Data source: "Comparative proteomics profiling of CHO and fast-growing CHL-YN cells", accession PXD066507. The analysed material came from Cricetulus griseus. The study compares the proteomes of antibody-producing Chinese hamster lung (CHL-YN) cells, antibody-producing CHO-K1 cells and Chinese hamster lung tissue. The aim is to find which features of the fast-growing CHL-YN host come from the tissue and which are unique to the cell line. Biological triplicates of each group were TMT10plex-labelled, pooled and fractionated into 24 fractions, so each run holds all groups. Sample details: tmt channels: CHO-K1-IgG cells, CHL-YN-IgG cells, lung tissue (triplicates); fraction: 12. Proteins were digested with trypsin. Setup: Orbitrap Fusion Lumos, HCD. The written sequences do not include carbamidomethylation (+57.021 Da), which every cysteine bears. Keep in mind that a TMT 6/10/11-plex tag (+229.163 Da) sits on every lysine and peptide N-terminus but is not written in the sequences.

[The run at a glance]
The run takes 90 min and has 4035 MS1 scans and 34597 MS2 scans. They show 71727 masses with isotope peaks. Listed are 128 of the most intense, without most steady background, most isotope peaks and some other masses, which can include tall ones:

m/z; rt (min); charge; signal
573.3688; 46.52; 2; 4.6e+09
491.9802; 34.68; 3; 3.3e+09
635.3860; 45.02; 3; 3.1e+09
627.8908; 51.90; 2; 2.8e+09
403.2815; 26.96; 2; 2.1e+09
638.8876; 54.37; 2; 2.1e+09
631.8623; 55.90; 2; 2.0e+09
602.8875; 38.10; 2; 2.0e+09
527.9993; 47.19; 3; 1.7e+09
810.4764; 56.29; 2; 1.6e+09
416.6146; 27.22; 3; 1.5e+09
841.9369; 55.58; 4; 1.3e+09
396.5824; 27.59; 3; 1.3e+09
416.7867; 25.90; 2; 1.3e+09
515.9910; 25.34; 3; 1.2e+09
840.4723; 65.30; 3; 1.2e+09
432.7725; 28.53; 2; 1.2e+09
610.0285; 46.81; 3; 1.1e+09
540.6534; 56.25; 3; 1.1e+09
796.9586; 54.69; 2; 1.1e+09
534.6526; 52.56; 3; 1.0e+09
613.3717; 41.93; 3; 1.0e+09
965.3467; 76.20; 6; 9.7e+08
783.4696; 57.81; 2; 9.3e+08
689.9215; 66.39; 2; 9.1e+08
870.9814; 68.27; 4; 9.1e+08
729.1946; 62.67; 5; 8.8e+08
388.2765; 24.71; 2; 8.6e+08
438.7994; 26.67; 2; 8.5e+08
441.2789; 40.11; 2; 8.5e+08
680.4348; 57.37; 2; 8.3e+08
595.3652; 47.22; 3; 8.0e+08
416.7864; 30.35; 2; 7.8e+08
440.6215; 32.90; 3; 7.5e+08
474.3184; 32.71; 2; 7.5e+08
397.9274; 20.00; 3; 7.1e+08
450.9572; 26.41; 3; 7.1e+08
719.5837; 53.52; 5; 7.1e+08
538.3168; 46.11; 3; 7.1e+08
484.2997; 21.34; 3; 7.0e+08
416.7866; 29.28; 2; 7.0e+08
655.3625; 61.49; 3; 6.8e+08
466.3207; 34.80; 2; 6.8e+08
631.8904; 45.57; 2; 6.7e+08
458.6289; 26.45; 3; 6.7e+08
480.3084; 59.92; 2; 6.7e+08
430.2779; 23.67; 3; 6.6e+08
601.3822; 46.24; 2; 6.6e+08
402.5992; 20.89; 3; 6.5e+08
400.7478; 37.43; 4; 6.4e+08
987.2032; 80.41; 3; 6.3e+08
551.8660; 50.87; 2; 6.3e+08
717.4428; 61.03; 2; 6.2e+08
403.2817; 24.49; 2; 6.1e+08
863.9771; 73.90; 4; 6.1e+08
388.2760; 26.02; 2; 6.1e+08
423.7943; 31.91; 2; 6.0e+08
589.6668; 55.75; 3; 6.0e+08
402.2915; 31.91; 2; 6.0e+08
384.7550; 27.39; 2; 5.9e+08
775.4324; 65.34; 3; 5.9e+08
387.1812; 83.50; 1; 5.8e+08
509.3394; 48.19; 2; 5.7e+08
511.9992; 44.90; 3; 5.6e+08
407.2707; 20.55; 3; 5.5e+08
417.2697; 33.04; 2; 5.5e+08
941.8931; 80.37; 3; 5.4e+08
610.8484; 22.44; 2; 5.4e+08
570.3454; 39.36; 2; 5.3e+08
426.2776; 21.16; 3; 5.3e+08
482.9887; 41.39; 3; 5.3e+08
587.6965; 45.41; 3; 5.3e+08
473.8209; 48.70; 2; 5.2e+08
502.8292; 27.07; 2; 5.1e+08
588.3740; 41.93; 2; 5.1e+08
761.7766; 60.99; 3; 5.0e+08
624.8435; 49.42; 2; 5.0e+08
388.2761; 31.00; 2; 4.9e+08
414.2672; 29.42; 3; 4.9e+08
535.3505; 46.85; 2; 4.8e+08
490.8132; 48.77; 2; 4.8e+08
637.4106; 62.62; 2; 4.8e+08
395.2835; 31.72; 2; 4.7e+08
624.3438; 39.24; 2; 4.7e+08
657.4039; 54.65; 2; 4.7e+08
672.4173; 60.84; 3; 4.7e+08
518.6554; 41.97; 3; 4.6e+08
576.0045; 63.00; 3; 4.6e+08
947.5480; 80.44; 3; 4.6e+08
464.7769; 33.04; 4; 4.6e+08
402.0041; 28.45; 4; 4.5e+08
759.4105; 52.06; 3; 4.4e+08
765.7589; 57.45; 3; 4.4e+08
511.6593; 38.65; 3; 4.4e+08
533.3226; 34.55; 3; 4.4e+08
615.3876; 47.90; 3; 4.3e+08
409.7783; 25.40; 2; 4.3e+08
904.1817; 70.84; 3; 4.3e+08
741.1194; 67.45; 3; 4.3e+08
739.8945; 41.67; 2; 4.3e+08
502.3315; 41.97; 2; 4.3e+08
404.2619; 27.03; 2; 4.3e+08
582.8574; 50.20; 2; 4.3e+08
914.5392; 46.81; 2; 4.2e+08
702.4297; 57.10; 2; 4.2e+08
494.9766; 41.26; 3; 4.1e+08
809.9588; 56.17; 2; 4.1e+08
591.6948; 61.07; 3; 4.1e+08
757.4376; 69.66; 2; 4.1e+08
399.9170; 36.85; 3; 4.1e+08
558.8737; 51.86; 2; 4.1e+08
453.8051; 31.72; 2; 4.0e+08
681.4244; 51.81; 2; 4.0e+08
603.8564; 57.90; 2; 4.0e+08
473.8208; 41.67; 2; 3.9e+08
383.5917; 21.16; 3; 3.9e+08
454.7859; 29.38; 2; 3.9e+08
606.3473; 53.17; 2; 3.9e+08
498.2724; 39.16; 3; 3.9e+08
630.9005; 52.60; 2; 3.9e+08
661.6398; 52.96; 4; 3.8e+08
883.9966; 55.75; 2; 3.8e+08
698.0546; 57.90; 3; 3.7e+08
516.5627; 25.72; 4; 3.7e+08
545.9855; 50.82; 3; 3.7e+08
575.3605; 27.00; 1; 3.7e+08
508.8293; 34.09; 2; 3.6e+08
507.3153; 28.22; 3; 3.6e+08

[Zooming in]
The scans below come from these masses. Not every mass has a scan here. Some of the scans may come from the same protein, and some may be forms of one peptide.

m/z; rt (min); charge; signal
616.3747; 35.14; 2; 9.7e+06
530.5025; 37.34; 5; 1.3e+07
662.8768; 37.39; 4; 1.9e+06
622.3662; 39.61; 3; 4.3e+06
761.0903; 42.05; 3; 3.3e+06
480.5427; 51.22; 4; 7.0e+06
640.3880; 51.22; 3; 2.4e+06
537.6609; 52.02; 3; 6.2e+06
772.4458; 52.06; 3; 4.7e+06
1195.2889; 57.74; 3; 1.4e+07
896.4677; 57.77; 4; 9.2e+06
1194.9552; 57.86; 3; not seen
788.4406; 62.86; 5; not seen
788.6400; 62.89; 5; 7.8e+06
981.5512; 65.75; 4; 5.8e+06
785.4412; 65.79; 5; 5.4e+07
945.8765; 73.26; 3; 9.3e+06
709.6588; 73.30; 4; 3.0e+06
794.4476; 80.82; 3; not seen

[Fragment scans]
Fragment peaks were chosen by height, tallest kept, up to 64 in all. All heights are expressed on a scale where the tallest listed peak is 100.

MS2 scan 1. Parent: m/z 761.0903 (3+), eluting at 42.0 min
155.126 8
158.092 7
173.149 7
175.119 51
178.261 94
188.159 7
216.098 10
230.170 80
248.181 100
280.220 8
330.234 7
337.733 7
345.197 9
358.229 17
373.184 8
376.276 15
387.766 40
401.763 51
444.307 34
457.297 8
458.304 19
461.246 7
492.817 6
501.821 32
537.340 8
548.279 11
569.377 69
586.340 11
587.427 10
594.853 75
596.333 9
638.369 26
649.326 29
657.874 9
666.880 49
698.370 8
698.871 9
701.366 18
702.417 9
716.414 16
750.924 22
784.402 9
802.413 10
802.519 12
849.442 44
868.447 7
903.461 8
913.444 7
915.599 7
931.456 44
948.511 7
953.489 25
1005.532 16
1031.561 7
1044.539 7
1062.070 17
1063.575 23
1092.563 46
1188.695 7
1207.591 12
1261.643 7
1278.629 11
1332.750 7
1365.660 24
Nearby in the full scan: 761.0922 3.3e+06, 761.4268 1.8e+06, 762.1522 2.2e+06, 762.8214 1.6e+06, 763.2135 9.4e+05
Ranking:
1. KSQISADSGVSLTSASQR selected as M+1 - 99%
Source protein: MAP kinase-activating death domain protein (Madd, A0A9J7G7G9)
Identified fragments: y1-NH3 = 158.092 | y1 = 175.119 | SQ internal = 216.098 | intact tag = 230.170 | b2(2+) = 337.733 | y3-NH3 = 373.184 | b3(2+) = 401.763 | b4(2+) = 458.304 | y4 = 461.246 | b5-H2O(2+) = 492.817 | b5(2+) = 501.821 | b6(2+) = 537.340 | y5 = 548.279 | b7-NH3(2+) = 586.340 | b1 = 587.427 | b7(2+) = 594.853 | b8(2+) = 638.369 | y6 = 649.326 | b9-H2O(2+) = 657.874 | b9(2+) = 666.880 | b10(2+) = 716.414 | b11-H2O(2+) = 750.924 | b3 = 802.519 | y8 = 849.442 | b4 = 915.599 | y9 = 948.511 | y10 = 1005.532 | y11 = 1092.563 | b7 = 1188.695 | y12 = 1207.591 | y13 = 1278.629 | b9 = 1332.750 | y14 = 1365.660

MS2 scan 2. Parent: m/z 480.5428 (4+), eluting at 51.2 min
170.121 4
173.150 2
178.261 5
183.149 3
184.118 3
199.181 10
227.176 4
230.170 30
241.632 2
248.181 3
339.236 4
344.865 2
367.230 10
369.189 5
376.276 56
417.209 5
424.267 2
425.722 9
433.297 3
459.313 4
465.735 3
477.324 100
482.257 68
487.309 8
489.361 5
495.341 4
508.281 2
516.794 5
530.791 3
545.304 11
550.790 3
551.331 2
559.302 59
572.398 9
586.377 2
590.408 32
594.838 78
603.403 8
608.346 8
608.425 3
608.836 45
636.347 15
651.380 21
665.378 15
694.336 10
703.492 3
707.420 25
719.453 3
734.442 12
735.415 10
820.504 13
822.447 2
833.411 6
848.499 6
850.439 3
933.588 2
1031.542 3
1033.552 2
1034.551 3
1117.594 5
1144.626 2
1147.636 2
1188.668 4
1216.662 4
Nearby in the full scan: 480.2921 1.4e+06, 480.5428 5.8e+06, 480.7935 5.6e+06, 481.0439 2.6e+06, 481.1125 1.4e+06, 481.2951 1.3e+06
Ranking:
1. HDPDRPIGVLLTK - 99%
Source protein: Tight junction protein 2 (LOC107976993, A0A8C2MZK3)
Identified fragments: b1(2+) = 184.118 | LL-CO internal = 199.181 | LL internal = 227.176 | intact tag = 230.170 | b2(2+) = 241.632 | a1 = 339.236 | b1 = 367.230 | PDR internal = 369.189 | y1 = 376.276 | b5-NH3(2+) = 417.209 | RPIG internal = 424.267 | b5(2+) = 425.722 | y2-H2O = 459.313 | b6-NH3(2+) = 465.735 | y2 = 477.324 | b2 = 482.257 | b7(2+) = 530.791 | b8-NH3(2+) = 550.790 | b8(2+) = 559.302 | y3-H2O = 572.398 | y3 = 590.408 | b9(2+) = 608.836 | PDRPIG internal = 636.347 | b10(2+) = 665.378 | b4 = 694.336 | y4 = 703.492 | y11(2+) = 719.453 | a5 = 822.447 | b5-NH3 = 833.411 | b5 = 850.439 | b8 = 1117.594 | a9 = 1188.668 | b9 = 1216.662

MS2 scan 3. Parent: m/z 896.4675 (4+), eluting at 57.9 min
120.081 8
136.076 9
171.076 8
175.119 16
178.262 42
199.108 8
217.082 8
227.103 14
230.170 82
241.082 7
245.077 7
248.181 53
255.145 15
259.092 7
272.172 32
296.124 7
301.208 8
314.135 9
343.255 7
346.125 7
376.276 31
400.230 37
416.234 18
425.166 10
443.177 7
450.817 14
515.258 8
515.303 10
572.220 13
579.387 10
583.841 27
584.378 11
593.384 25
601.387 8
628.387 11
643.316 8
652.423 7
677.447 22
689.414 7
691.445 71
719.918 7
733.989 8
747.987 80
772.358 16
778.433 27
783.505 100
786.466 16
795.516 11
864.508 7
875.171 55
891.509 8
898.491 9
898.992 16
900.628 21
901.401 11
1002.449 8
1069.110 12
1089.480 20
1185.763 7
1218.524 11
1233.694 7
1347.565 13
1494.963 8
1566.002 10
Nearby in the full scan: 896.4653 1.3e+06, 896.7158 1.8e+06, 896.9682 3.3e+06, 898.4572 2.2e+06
Ranking:
1. SILKPSTPVLAPESEEVEESTEEQDGAPR - 99%
Source protein: Tight junction protein 2 (LOC107976993, A0A8C2MZK3)
Identified fragments: y1 = 175.119 | TP internal = 199.108 | ES internal = 217.082 | PE internal = 227.103 | intact tag = 230.170 | EE-H2O internal = 241.082 | y2-NH3 = 255.145 | EE internal = 259.092 | y2 = 272.172 | PES-H2O internal = 296.124 | PES internal = 314.135 | ESE internal = 346.125 | y4 = 400.230 | PESE internal = 443.177 | b4(2+) = 450.817 | y5 = 515.258 | PESEE internal = 572.220 | b7-H2O(2+) = 584.378 | b7(2+) = 593.384 | y6 = 643.316 | b9(2+) = 691.445 | b10(2+) = 747.987 | y7 = 772.358 | b11(2+) = 783.505 | b4 = 900.628 | y8 = 901.401 | y9 = 1002.449 | b16(2+) = 1069.110 | y10 = 1089.480 | b7 = 1185.763 | y11 = 1218.524 | y12 = 1347.565 | b10 = 1494.963 | b11 = 1566.002

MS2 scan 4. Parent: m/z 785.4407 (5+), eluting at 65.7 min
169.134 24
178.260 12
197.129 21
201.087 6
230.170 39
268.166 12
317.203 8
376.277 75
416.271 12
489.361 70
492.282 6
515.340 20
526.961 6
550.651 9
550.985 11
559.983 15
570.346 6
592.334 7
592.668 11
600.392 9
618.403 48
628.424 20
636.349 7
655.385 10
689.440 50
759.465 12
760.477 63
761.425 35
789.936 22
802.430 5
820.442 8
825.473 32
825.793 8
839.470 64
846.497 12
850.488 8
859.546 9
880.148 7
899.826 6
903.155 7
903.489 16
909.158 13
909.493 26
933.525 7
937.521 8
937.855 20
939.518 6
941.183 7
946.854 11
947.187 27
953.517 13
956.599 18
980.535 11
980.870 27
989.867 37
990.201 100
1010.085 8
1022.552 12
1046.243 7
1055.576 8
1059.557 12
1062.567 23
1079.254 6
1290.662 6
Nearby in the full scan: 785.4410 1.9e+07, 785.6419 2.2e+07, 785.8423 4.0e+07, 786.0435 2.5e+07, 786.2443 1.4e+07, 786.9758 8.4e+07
Ranking:
1. SVVLMSHLGRPDGVPMPDKYSLEPVAAELK - 99%
Source protein: Phosphoglycerate kinase 1 (PGK1, P50310)
Identified fragments: VP-CO internal = 169.134 | VP internal = 197.129 | AE internal = 201.087 | intact tag = 230.170 | PVA internal = 268.166 | b1 = 317.203 | y1 = 376.277 | b2 = 416.271 | y2 = 489.361 | b7(2+) = 492.282 | b3 = 515.340 | b13(3+) = 526.961 | b14(3+) = 559.983 | PDK internal = 570.346 | b15(3+) = 592.334 | b15(3+) 13C = 592.668 | y3-H2O = 600.392 | y3 = 618.403 | b4 = 628.424 | b10(2+) = 655.385 | y4 = 689.440 | b5 = 759.465 | y5 = 760.477 | b12(2+) = 761.425 | b13(2+) = 789.936 | PDKYS internal = 820.442 | b19(3+) = 825.793 | b14(2+) = 839.470 | b6 = 846.497 | y6 = 859.546 | b20(3+) = 880.148 | b21(3+) = 909.158 | b21(3+) 13C = 909.493 | PDKYSL internal = 933.525 | b22(3+) = 946.854 | b22(3+) 13C = 947.187 | b16(2+) = 953.517 | y7 = 956.599 | b23(3+) = 989.867 | b23(3+) 13C = 990.201 | y25(3+) = 1055.576 | b18(2+) = 1059.557

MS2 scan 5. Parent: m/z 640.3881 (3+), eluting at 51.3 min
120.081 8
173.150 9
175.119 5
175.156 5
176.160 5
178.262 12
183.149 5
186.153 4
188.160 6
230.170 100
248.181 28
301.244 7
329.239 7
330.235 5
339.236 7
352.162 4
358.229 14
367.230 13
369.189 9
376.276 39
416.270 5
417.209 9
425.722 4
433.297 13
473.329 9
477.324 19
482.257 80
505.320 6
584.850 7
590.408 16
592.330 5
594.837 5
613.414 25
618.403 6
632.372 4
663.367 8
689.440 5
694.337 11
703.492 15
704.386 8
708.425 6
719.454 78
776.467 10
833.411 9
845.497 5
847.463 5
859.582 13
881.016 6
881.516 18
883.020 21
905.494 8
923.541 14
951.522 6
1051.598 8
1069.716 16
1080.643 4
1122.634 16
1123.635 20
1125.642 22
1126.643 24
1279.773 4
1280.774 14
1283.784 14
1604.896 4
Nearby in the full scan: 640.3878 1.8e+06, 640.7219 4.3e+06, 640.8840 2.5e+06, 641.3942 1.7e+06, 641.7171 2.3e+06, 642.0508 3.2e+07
Same neutral mass as scan 2, at another charge and at about the same time. The peaks in common include scan 2's b2, b4, b5(2+), y1, y2, y3, y4 and y11(2+).
Ranking:
1. HDPDRPIGVLLTK - 99%
Source protein: Tight junction protein 2 (LOC107976993, A0A8C2MZK3)
Identified fragments: intact tag = 230.170 | a1 = 339.236 | b1 = 367.230 | PDR internal = 369.189 | y1 = 376.276 | b5-NH3(2+) = 417.209 | b5(2+) = 425.722 | y2 = 477.324 | b2 = 482.257 | y3 = 590.408 | y9(2+) = 613.414 | b4 = 694.337 | y4 = 703.492 | y11(2+) = 719.454 | b5-NH3 = 833.411 | y6 = 859.582 | y8 = 1069.716

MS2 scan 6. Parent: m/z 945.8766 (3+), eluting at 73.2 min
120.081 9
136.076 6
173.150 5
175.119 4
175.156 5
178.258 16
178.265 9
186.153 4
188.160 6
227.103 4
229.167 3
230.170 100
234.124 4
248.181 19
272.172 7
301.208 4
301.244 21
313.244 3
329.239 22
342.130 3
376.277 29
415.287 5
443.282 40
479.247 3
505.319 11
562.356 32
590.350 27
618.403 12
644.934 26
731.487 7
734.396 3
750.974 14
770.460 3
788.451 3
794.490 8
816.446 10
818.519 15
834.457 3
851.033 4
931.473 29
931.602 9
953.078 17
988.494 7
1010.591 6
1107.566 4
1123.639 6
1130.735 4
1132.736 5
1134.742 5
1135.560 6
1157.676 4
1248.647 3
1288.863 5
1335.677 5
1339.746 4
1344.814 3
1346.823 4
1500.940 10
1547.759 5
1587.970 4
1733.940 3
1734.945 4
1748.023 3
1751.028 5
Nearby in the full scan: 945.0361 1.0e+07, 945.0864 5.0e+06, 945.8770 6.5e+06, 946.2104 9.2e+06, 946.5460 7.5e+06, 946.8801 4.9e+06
Ranking:
1. VNFPENGFLSPDKLSLLEK selected as M+1 - 90%
Source protein: DnaJ homolog subfamily A member 1 (Dnaja1, Q76G10)
Identified fragments: F immonium = 120.081 | PE internal = 227.103 | intact tag = 230.170 | a1 = 301.244 | b1 = 329.239 | y1 = 376.277 | a2 = 415.287 | b2 = 443.282 | y2 = 505.319 | a3 = 562.356 | b3 = 590.350 | y3 = 618.403 | y7(2+) = 644.934 | y4 = 731.487 | y9(2+) = 750.974 | PDKLS internal = 770.460 | a5 = 788.451 | y10(2+) = 794.490 | b5 = 816.446 | y5 = 818.519 | y11(2+) = 851.033 | y6 = 931.602 | y13(2+) = 953.078 | y7 = 1288.863 | y9 = 1500.940 | y10 = 1587.970

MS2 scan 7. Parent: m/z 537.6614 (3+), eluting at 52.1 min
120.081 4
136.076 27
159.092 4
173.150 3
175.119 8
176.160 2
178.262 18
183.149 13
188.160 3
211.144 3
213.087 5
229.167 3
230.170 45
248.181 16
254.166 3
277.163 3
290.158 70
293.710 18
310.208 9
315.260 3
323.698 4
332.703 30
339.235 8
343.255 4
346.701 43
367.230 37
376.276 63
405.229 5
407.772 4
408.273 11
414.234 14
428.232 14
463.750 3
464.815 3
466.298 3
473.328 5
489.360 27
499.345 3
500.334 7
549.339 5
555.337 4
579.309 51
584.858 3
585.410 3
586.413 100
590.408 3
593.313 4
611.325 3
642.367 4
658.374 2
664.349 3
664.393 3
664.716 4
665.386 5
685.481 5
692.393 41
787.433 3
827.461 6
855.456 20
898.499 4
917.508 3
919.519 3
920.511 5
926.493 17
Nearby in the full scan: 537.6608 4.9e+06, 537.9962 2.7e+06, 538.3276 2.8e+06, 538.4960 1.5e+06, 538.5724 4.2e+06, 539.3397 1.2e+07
Ranking:
1. HPDIYAVPIK - 99%
Source protein: Tight junction protein 2 (LOC107976993, A0A8C2MZK3)
Identified fragments: Y immonium = 136.076 | PI-CO internal = 183.149 | PI internal = 211.144 | PD internal = 213.087 | intact tag = 230.170 | b3(2+) = 290.158 | y3(2+) = 293.710 | a1 = 339.235 | b4(2+) = 346.701 | b1 = 367.230 | y1 = 376.276 | b5(2+) = 428.232 | b6(2+) = 463.750 | y2 = 489.360 | b3 = 579.309 | y3 = 586.413 | a4 = 664.393 | y4 = 685.481 | b4 = 692.393 | a5 = 827.461 | b5 = 855.456 | a6 = 898.499 | b6 = 926.493

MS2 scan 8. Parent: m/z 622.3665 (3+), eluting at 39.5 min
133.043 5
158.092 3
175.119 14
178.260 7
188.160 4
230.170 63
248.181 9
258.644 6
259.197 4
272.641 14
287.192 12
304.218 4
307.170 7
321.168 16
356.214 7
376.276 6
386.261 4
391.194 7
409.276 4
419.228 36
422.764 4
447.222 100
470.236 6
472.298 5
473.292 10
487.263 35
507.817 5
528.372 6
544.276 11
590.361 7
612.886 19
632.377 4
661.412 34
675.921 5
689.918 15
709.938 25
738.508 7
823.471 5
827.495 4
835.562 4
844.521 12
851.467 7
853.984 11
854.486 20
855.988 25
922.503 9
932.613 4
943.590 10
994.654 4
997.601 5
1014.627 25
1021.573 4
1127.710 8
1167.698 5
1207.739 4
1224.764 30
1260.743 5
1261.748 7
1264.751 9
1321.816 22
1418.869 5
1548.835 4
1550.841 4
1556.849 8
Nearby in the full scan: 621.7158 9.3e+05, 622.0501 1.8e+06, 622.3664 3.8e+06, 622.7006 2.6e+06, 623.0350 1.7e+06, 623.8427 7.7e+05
Ranking:
1. GCPPPIAVKPASGR - 99%
Source protein: Tight junction protein 2 (LOC107976993, A0A8C2MZK3)
Identified fragments: C(cam) immonium = 133.043 | y1-NH3 = 158.092 | y1 = 175.119 | intact tag = 230.170 | a1 = 259.197 | b1 = 287.192 | a2 = 419.228 | y6(2+) = 422.764 | b2 = 447.222 | y5-NH3 = 470.236 | y7(2+) = 472.298 | y5 = 487.263 | y8(2+) = 507.817 | AVK internal = 528.372 | b3 = 544.276 | y10(2+) = 612.886 | y11(2+) = 661.412 | b9(2+) = 689.918 | y12(2+) = 709.938 | PIAVK internal = 738.508 | a6 = 823.471 | y6-NH3 = 827.495 | PPIAVK internal = 835.562 | y6 = 844.521 | b6 = 851.467 | b7 = 922.503 | y7 = 943.590 | y8-NH3 = 997.601 | y8 = 1014.627 | b8 = 1021.573 | y9 = 1127.710 | y10-NH3 = 1207.739 | y10 = 1224.764 | y11 = 1321.816 | y12 = 1418.869

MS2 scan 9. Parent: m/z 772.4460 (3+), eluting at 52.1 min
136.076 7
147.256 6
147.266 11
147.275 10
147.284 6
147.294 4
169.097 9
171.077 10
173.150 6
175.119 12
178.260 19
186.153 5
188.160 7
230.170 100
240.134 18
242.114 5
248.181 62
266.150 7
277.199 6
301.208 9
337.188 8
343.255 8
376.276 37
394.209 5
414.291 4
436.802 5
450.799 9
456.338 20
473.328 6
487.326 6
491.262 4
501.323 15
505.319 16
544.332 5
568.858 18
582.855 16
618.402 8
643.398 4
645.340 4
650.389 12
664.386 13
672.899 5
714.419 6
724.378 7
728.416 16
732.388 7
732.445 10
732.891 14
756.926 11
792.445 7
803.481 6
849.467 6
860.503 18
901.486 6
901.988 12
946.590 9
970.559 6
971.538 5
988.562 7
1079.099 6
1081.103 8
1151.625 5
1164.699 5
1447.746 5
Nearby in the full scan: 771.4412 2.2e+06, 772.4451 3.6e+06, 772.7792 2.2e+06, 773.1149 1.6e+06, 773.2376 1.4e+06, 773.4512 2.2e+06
Ranking:
1. ALKETYYQGANLEK - 99%
Source protein: Emopamil-binding protein-like (Ebpl, G3H8Q7)
Identified fragments: Y immonium = 136.076 | intact tag = 230.170 | b1 = 301.208 | y1 = 376.276 | b2 = 414.291 | b4(2+) = 450.799 | b5(2+) = 501.323 | y2 = 505.319 | b6(2+) = 582.855 | y3 = 618.402 | b7(2+) = 664.386 | b8(2+) = 728.416 | y4 = 732.445 | b9(2+) = 756.926 | b10(2+) = 792.445 | y5 = 803.481 | b11(2+) = 849.467 | y6 = 860.503 | y7-H2O = 970.559 | y7-NH3 = 971.538 | y7 = 988.562 | y8 = 1151.625 | b6 = 1164.699

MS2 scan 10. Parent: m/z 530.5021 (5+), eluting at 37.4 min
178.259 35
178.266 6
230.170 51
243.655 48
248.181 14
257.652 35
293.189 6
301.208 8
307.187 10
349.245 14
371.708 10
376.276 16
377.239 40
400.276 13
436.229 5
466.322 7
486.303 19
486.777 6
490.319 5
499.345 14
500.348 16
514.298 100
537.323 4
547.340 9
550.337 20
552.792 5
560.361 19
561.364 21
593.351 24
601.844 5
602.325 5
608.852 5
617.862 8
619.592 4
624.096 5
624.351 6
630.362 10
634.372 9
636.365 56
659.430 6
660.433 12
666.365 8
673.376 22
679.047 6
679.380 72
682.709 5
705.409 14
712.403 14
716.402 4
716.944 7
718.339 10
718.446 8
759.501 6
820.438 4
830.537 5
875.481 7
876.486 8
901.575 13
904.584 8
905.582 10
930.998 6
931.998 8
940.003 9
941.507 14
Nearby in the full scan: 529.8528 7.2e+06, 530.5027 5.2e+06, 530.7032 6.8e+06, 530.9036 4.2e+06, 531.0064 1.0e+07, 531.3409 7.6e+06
Ranking:
1. FHVEEEGKGKDASGNK - 99%
Source protein: Phosphoglycerate kinase 1 (PGK1, P50310)
Identified fragments: intact tag = 230.170 | b2(2+) = 257.652 | b3(2+) = 307.187 | a1 = 349.245 | b4(2+) = 371.708 | y1 = 376.276 | b1 = 377.239 | b5(2+) = 436.229 | a2 = 486.303 | y2 = 490.319 | b2 = 514.298 | y3 = 547.340 | y10(3+) = 550.337 | y11(3+) = 593.351 | y8-H2O(2+) = 608.852 | y8(2+) = 617.862 | y4 = 634.372 | y12(3+) = 636.365 | EEGK internal = 673.376 | y13(3+) = 679.380 | y5 = 705.409 | y14(3+) = 712.403 | y6 = 820.438

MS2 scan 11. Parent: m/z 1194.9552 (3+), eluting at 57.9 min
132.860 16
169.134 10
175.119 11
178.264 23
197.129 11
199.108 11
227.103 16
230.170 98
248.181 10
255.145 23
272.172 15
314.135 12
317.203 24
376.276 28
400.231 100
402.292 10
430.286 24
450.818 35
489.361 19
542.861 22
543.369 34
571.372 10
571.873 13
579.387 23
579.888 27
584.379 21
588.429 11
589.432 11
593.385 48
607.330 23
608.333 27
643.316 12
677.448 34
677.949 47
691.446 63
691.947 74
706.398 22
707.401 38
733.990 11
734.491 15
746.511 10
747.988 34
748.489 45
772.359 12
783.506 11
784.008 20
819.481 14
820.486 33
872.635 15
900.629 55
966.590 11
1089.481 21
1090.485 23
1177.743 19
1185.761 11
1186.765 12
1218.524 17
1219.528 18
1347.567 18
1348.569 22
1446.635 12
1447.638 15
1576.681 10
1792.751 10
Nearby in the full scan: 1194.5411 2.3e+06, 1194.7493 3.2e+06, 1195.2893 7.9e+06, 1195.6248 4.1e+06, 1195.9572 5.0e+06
The same neutral mass as scan 3, in a different charge state and at about the same time. Recurring here: that scan's y1, y2, y4, y6, y7, y10, y11 and y12.
Ranking:
1. SILKPSTPVLAPESEEVEESTEEQDGAPR - 99%
Source protein: Tight junction protein 2 (LOC107976993, A0A8C2MZK3)
Identified fragments: PV-CO internal = 169.134 | y1 = 175.119 | PV internal = 197.129 | TP internal = 199.108 | PE internal = 227.103 | intact tag = 230.170 | y2-NH3 = 255.145 | y2 = 272.172 | PES internal = 314.135 | b1 = 317.203 | y4 = 400.231 | a2 = 402.292 | b2 = 430.286 | b4(2+) = 450.818 | b6(2+) = 542.861 | b3 = 543.369 | b7-H2O(2+) = 584.379 | b7(2+) = 593.385 | y6 = 643.316 | b9(2+) = 691.446 | b9(2+) 13C = 691.947 | b10(2+) = 747.988 | b10(2+) 13C = 748.489 | y7 = 772.359 | b11(2+) = 783.506 | b11(2+) 13C = 784.008 | a4 = 872.635 | b4 = 900.629 | y10 = 1089.481 | y10 13C = 1090.485 | b7 = 1185.761 | b7 13C = 1186.765 | y11 = 1218.524 | y11 13C = 1219.528 | y12 = 1347.567 | y12 13C = 1348.569 | y13 = 1446.635 | y13 13C = 1447.638

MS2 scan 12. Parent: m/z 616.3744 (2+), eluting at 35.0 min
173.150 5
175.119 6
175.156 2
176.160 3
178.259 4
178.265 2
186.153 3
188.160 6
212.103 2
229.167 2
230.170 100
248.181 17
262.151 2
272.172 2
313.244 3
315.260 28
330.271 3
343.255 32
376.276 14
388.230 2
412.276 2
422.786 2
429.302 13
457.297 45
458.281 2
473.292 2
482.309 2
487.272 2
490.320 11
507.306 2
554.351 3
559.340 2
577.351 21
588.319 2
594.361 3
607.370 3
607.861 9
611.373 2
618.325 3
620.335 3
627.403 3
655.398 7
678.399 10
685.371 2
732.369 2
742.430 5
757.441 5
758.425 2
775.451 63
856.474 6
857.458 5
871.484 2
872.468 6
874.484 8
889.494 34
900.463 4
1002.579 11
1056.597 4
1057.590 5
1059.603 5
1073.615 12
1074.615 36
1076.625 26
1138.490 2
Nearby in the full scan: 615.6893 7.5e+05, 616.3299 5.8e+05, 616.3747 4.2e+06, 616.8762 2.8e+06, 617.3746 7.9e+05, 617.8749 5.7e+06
Ranking:
1. LNPTSNK - 99%
Source protein: Tight junction protein 2 (LOC107976993, A0A8C2MZK3)
Identified fragments: NP internal = 212.103 | intact tag = 230.170 | a1 = 315.260 | b1 = 343.255 | y1 = 376.276 | y5(2+) = 388.230 | a2 = 429.302 | b2 = 457.297 | y2-NH3 = 473.292 | y2 = 490.320 | b3 = 554.351 | y3-H2O = 559.340 | y3 = 577.351 | parent-H2O(2+) = 607.370 | parent-NH3(2+) = 607.861 | a4 = 627.403 | b4 = 655.398 | y4 = 678.399 | b5 = 742.430 | y5-H2O = 757.441 | y5-NH3 = 758.425 | y5 = 775.451 | b6 = 856.474 | y6-H2O = 871.484 | y6-NH3 = 872.468 | y6 = 889.494

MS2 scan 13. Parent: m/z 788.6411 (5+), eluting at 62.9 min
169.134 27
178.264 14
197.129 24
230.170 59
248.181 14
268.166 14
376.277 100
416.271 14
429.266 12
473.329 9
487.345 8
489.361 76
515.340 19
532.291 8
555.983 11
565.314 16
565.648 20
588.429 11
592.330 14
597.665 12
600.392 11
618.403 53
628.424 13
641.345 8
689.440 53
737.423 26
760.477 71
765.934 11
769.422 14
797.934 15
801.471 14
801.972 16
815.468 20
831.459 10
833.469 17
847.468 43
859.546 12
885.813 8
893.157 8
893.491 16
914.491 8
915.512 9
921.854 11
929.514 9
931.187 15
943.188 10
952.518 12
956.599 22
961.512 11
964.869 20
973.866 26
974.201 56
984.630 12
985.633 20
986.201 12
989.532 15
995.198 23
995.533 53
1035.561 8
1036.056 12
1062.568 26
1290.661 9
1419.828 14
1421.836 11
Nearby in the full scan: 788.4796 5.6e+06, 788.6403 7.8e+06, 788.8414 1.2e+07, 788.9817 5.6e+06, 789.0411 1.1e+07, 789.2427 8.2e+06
Relative to scan 4, the neutral mass is about 16.00 Da heavier. Recurring here: scan 4's b4, y1, y2, y3, y4, y5, y6 and y7. Moved by the same mass, divided by the ion's charge: that scan's b12(2+) to 769.422, b13(2+) to 797.934, b13(3+) to 532.291, b14(2+) to 847.468, b14(3+) to 565.314.
Ranking:
1. SVVLM[Oxidation]SHLGRPDGVPMPDKYSLEPVAAELK - 99%
Source protein: Phosphoglycerate kinase 1 (PGK1, P50310)
Identified fragments: VP-CO internal = 169.134 | VP internal = 197.129 | intact tag = 230.170 | PVA internal = 268.166 | y1 = 376.277 | b2 = 416.271 | a3 = 487.345 | y2 = 489.361 | b3 = 515.340 | b13(3+) = 532.291 | b14(3+) = 565.314 | b14(3+) 13C = 565.648 | b15(3+) = 597.665 | y3-H2O = 600.392 | y3 = 618.403 | b4 = 628.424 | b16(3+) = 641.345 | y4 = 689.440 | y5 = 760.477 | b12(2+) = 769.422 | b13(2+) = 797.934 | b14(2+) = 847.468 | y6 = 859.546 | b21(3+) = 914.491 | y22(3+) = 943.188 | b16-H2O(2+) = 952.518 | y7 = 956.599 | b16(2+) = 961.512 | b23(3+) = 995.198 | b23(3+) 13C = 995.533

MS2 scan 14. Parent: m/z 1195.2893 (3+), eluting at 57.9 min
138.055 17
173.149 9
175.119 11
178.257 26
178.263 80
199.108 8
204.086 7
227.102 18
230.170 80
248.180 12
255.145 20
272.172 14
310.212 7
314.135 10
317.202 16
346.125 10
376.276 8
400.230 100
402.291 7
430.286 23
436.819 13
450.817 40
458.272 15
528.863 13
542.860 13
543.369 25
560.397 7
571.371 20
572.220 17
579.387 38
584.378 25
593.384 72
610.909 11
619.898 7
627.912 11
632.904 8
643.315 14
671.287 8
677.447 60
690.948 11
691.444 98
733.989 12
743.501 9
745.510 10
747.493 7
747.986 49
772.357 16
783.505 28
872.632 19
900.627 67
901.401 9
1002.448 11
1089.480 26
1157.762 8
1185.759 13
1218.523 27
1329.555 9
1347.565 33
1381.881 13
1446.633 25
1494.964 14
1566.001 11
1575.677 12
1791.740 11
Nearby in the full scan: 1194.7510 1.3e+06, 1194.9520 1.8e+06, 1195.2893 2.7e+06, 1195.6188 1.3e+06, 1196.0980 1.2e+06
Ranking:
1. SILKPSTPVLAPESEEVEESTEEQDGAPR selected as M+1 - 99%
Source protein: Tight junction protein 2 (LOC107976993, A0A8C2MZK3)
Identified fragments: y1 = 175.119 | TP internal = 199.108 | PE internal = 227.102 | intact tag = 230.170 | y2-NH3 = 255.145 | y2 = 272.172 | PVL internal = 310.212 | PES internal = 314.135 | b1 = 317.202 | ESE internal = 346.125 | y4 = 400.230 | a2 = 402.291 | b2 = 430.286 | b4(2+) = 450.817 | b6(2+) = 542.860 | b3 = 543.369 | PESEE internal = 572.220 | b7-H2O(2+) = 584.378 | b7(2+) = 593.384 | b8-H2O(2+) = 632.904 | y6 = 643.315 | PESEEV internal = 671.287 | b9(2+) = 691.444 | b10(2+) = 747.986 | y7 = 772.357 | b11(2+) = 783.505 | a4 = 872.632 | b4 = 900.627 | y8 = 901.401 | y9 = 1002.448 | y10 = 1089.480 | a7 = 1157.762 | b7 = 1185.759 | y11 = 1218.523 | y12-H2O = 1329.555 | y12 = 1347.565 | b9 = 1381.881 | y13 = 1446.633 | b10 = 1494.964 | b11 = 1566.001 | y14 = 1575.677 | y16 = 1791.740

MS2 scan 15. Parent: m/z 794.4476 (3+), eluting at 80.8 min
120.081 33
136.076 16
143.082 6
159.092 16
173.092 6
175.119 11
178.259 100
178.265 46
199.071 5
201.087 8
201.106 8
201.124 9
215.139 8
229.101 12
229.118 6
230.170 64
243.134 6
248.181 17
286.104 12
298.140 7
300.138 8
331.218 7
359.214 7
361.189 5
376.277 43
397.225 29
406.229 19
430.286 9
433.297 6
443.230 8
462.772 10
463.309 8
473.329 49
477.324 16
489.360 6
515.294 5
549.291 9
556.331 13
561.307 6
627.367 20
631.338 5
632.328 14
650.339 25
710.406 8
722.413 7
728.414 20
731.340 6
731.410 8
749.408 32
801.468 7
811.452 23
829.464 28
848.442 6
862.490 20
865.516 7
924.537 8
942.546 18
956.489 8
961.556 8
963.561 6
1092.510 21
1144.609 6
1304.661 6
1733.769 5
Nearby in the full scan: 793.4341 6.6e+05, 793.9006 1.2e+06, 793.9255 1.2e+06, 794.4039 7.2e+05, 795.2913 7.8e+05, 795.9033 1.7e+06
Ranking:
1. EMSSIAEDVIIVTSSLTK - 90%
Source protein: Coatomer subunit gamma (Copg1, G3HID3)
Identified fragments: intact tag = 230.170 | a1 = 331.218 | b1 = 359.214 | y1 = 376.277 | y2 = 477.324 | a3 = 549.291 | b6 = 848.442 | y6 = 865.516 | b8 = 1092.510 | b10 = 1304.661

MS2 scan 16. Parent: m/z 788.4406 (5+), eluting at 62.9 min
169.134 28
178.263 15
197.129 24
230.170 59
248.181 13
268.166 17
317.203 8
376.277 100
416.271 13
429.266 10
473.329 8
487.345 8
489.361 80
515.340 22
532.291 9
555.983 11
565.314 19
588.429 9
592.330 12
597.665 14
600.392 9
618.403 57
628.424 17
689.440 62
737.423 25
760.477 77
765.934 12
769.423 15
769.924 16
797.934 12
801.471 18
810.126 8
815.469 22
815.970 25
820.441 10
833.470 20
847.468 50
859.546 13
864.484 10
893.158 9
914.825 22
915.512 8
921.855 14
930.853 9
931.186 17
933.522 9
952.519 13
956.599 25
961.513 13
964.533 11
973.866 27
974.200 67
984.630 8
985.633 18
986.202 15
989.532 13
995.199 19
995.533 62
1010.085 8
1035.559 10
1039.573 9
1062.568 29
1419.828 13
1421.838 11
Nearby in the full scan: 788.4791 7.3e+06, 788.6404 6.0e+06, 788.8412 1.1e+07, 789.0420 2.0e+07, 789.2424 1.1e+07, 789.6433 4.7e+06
Ranking:
1. SVVLMSHLGRPDGVPMPEKYSLEPVAAELK selected as M+1 - 90%
Source protein: a variant or close relative of Phosphoglycerate kinase 1 (PGK1, P50310)
Identified fragments: intact tag = 230.170 | PVA internal = 268.166 | b1 = 317.203 | y1 = 376.277 | b2 = 416.271 | a3 = 487.345 | y2 = 489.361 | b3 = 515.340 | b15(3+) = 592.330 | y3-H2O = 600.392 | y3 = 618.403 | b4 = 628.424 | y4 = 689.440 | y5 = 760.477 | y6 = 859.546 | y7 = 956.599

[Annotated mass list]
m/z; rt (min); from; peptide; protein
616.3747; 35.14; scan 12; LNPTSNK; Tight junction protein 2 (A0A8C2MZK3)
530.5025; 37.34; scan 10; FHVEEEGKGKDASGNK; PGK1
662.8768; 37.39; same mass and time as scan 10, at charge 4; FHVEEEGKGKDASGNK; PGK1
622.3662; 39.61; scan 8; GCPPPIAVKPASGR; Tight junction protein 2 (A0A8C2MZK3)
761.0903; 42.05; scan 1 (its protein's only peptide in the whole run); KSQISADSGVSLTSASQR selected as M+1; Madd (rests on one peptide)
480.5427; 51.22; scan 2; HDPDRPIGVLLTK; Tight junction protein 2 (A0A8C2MZK3)
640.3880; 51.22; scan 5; HDPDRPIGVLLTK; Tight junction protein 2 (A0A8C2MZK3)
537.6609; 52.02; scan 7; HPDIYAVPIK; Tight junction protein 2 (A0A8C2MZK3)
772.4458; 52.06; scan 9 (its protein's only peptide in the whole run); ALKETYYQGANLEK; Ebpl (rests on one peptide)
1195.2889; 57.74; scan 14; SILKPSTPVLAPESEEVEESTEEQDGAPR selected as M+1; Tight junction protein 2 (A0A8C2MZK3)
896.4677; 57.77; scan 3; SILKPSTPVLAPESEEVEESTEEQDGAPR; Tight junction protein 2 (A0A8C2MZK3)
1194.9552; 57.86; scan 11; SILKPSTPVLAPESEEVEESTEEQDGAPR; Tight junction protein 2 (A0A8C2MZK3)
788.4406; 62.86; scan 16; SVVLMSHLGRPDGVPMPEKYSLEPVAAELK selected as M+1; a variant or close relative of PGK1
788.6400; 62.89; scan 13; SVVLM[Oxidation]SHLGRPDGVPMPDKYSLEPVAAELK; PGK1
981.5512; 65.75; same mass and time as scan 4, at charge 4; SVVLMSHLGRPDGVPMPDKYSLEPVAAELK; PGK1
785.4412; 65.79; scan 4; SVVLMSHLGRPDGVPMPDKYSLEPVAAELK; PGK1
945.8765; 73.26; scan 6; VNFPENGFLSPDKLSLLEK selected as M+1; Dnaja1
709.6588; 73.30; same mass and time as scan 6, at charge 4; VNFPENGFLSPDKLSLLEK selected as M+1; Dnaja1
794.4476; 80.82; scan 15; EMSSIAEDVIIVTSSLTK; Copg1

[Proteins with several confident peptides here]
- Scans 2, 3, 5, 7, 8, 11, 12 and 14: 5 peptides of Tight junction protein 2 (LOC107976993, A0A8C2MZK3). These scans cover residues 301-313, 829-835, 1030-1072 and 1110-1119 of its 1184 residues.
- Scans 4, 10, 13 and 16: 3 peptides of Phosphoglycerate kinase 1 (PGK1, P50310) or of its close relatives.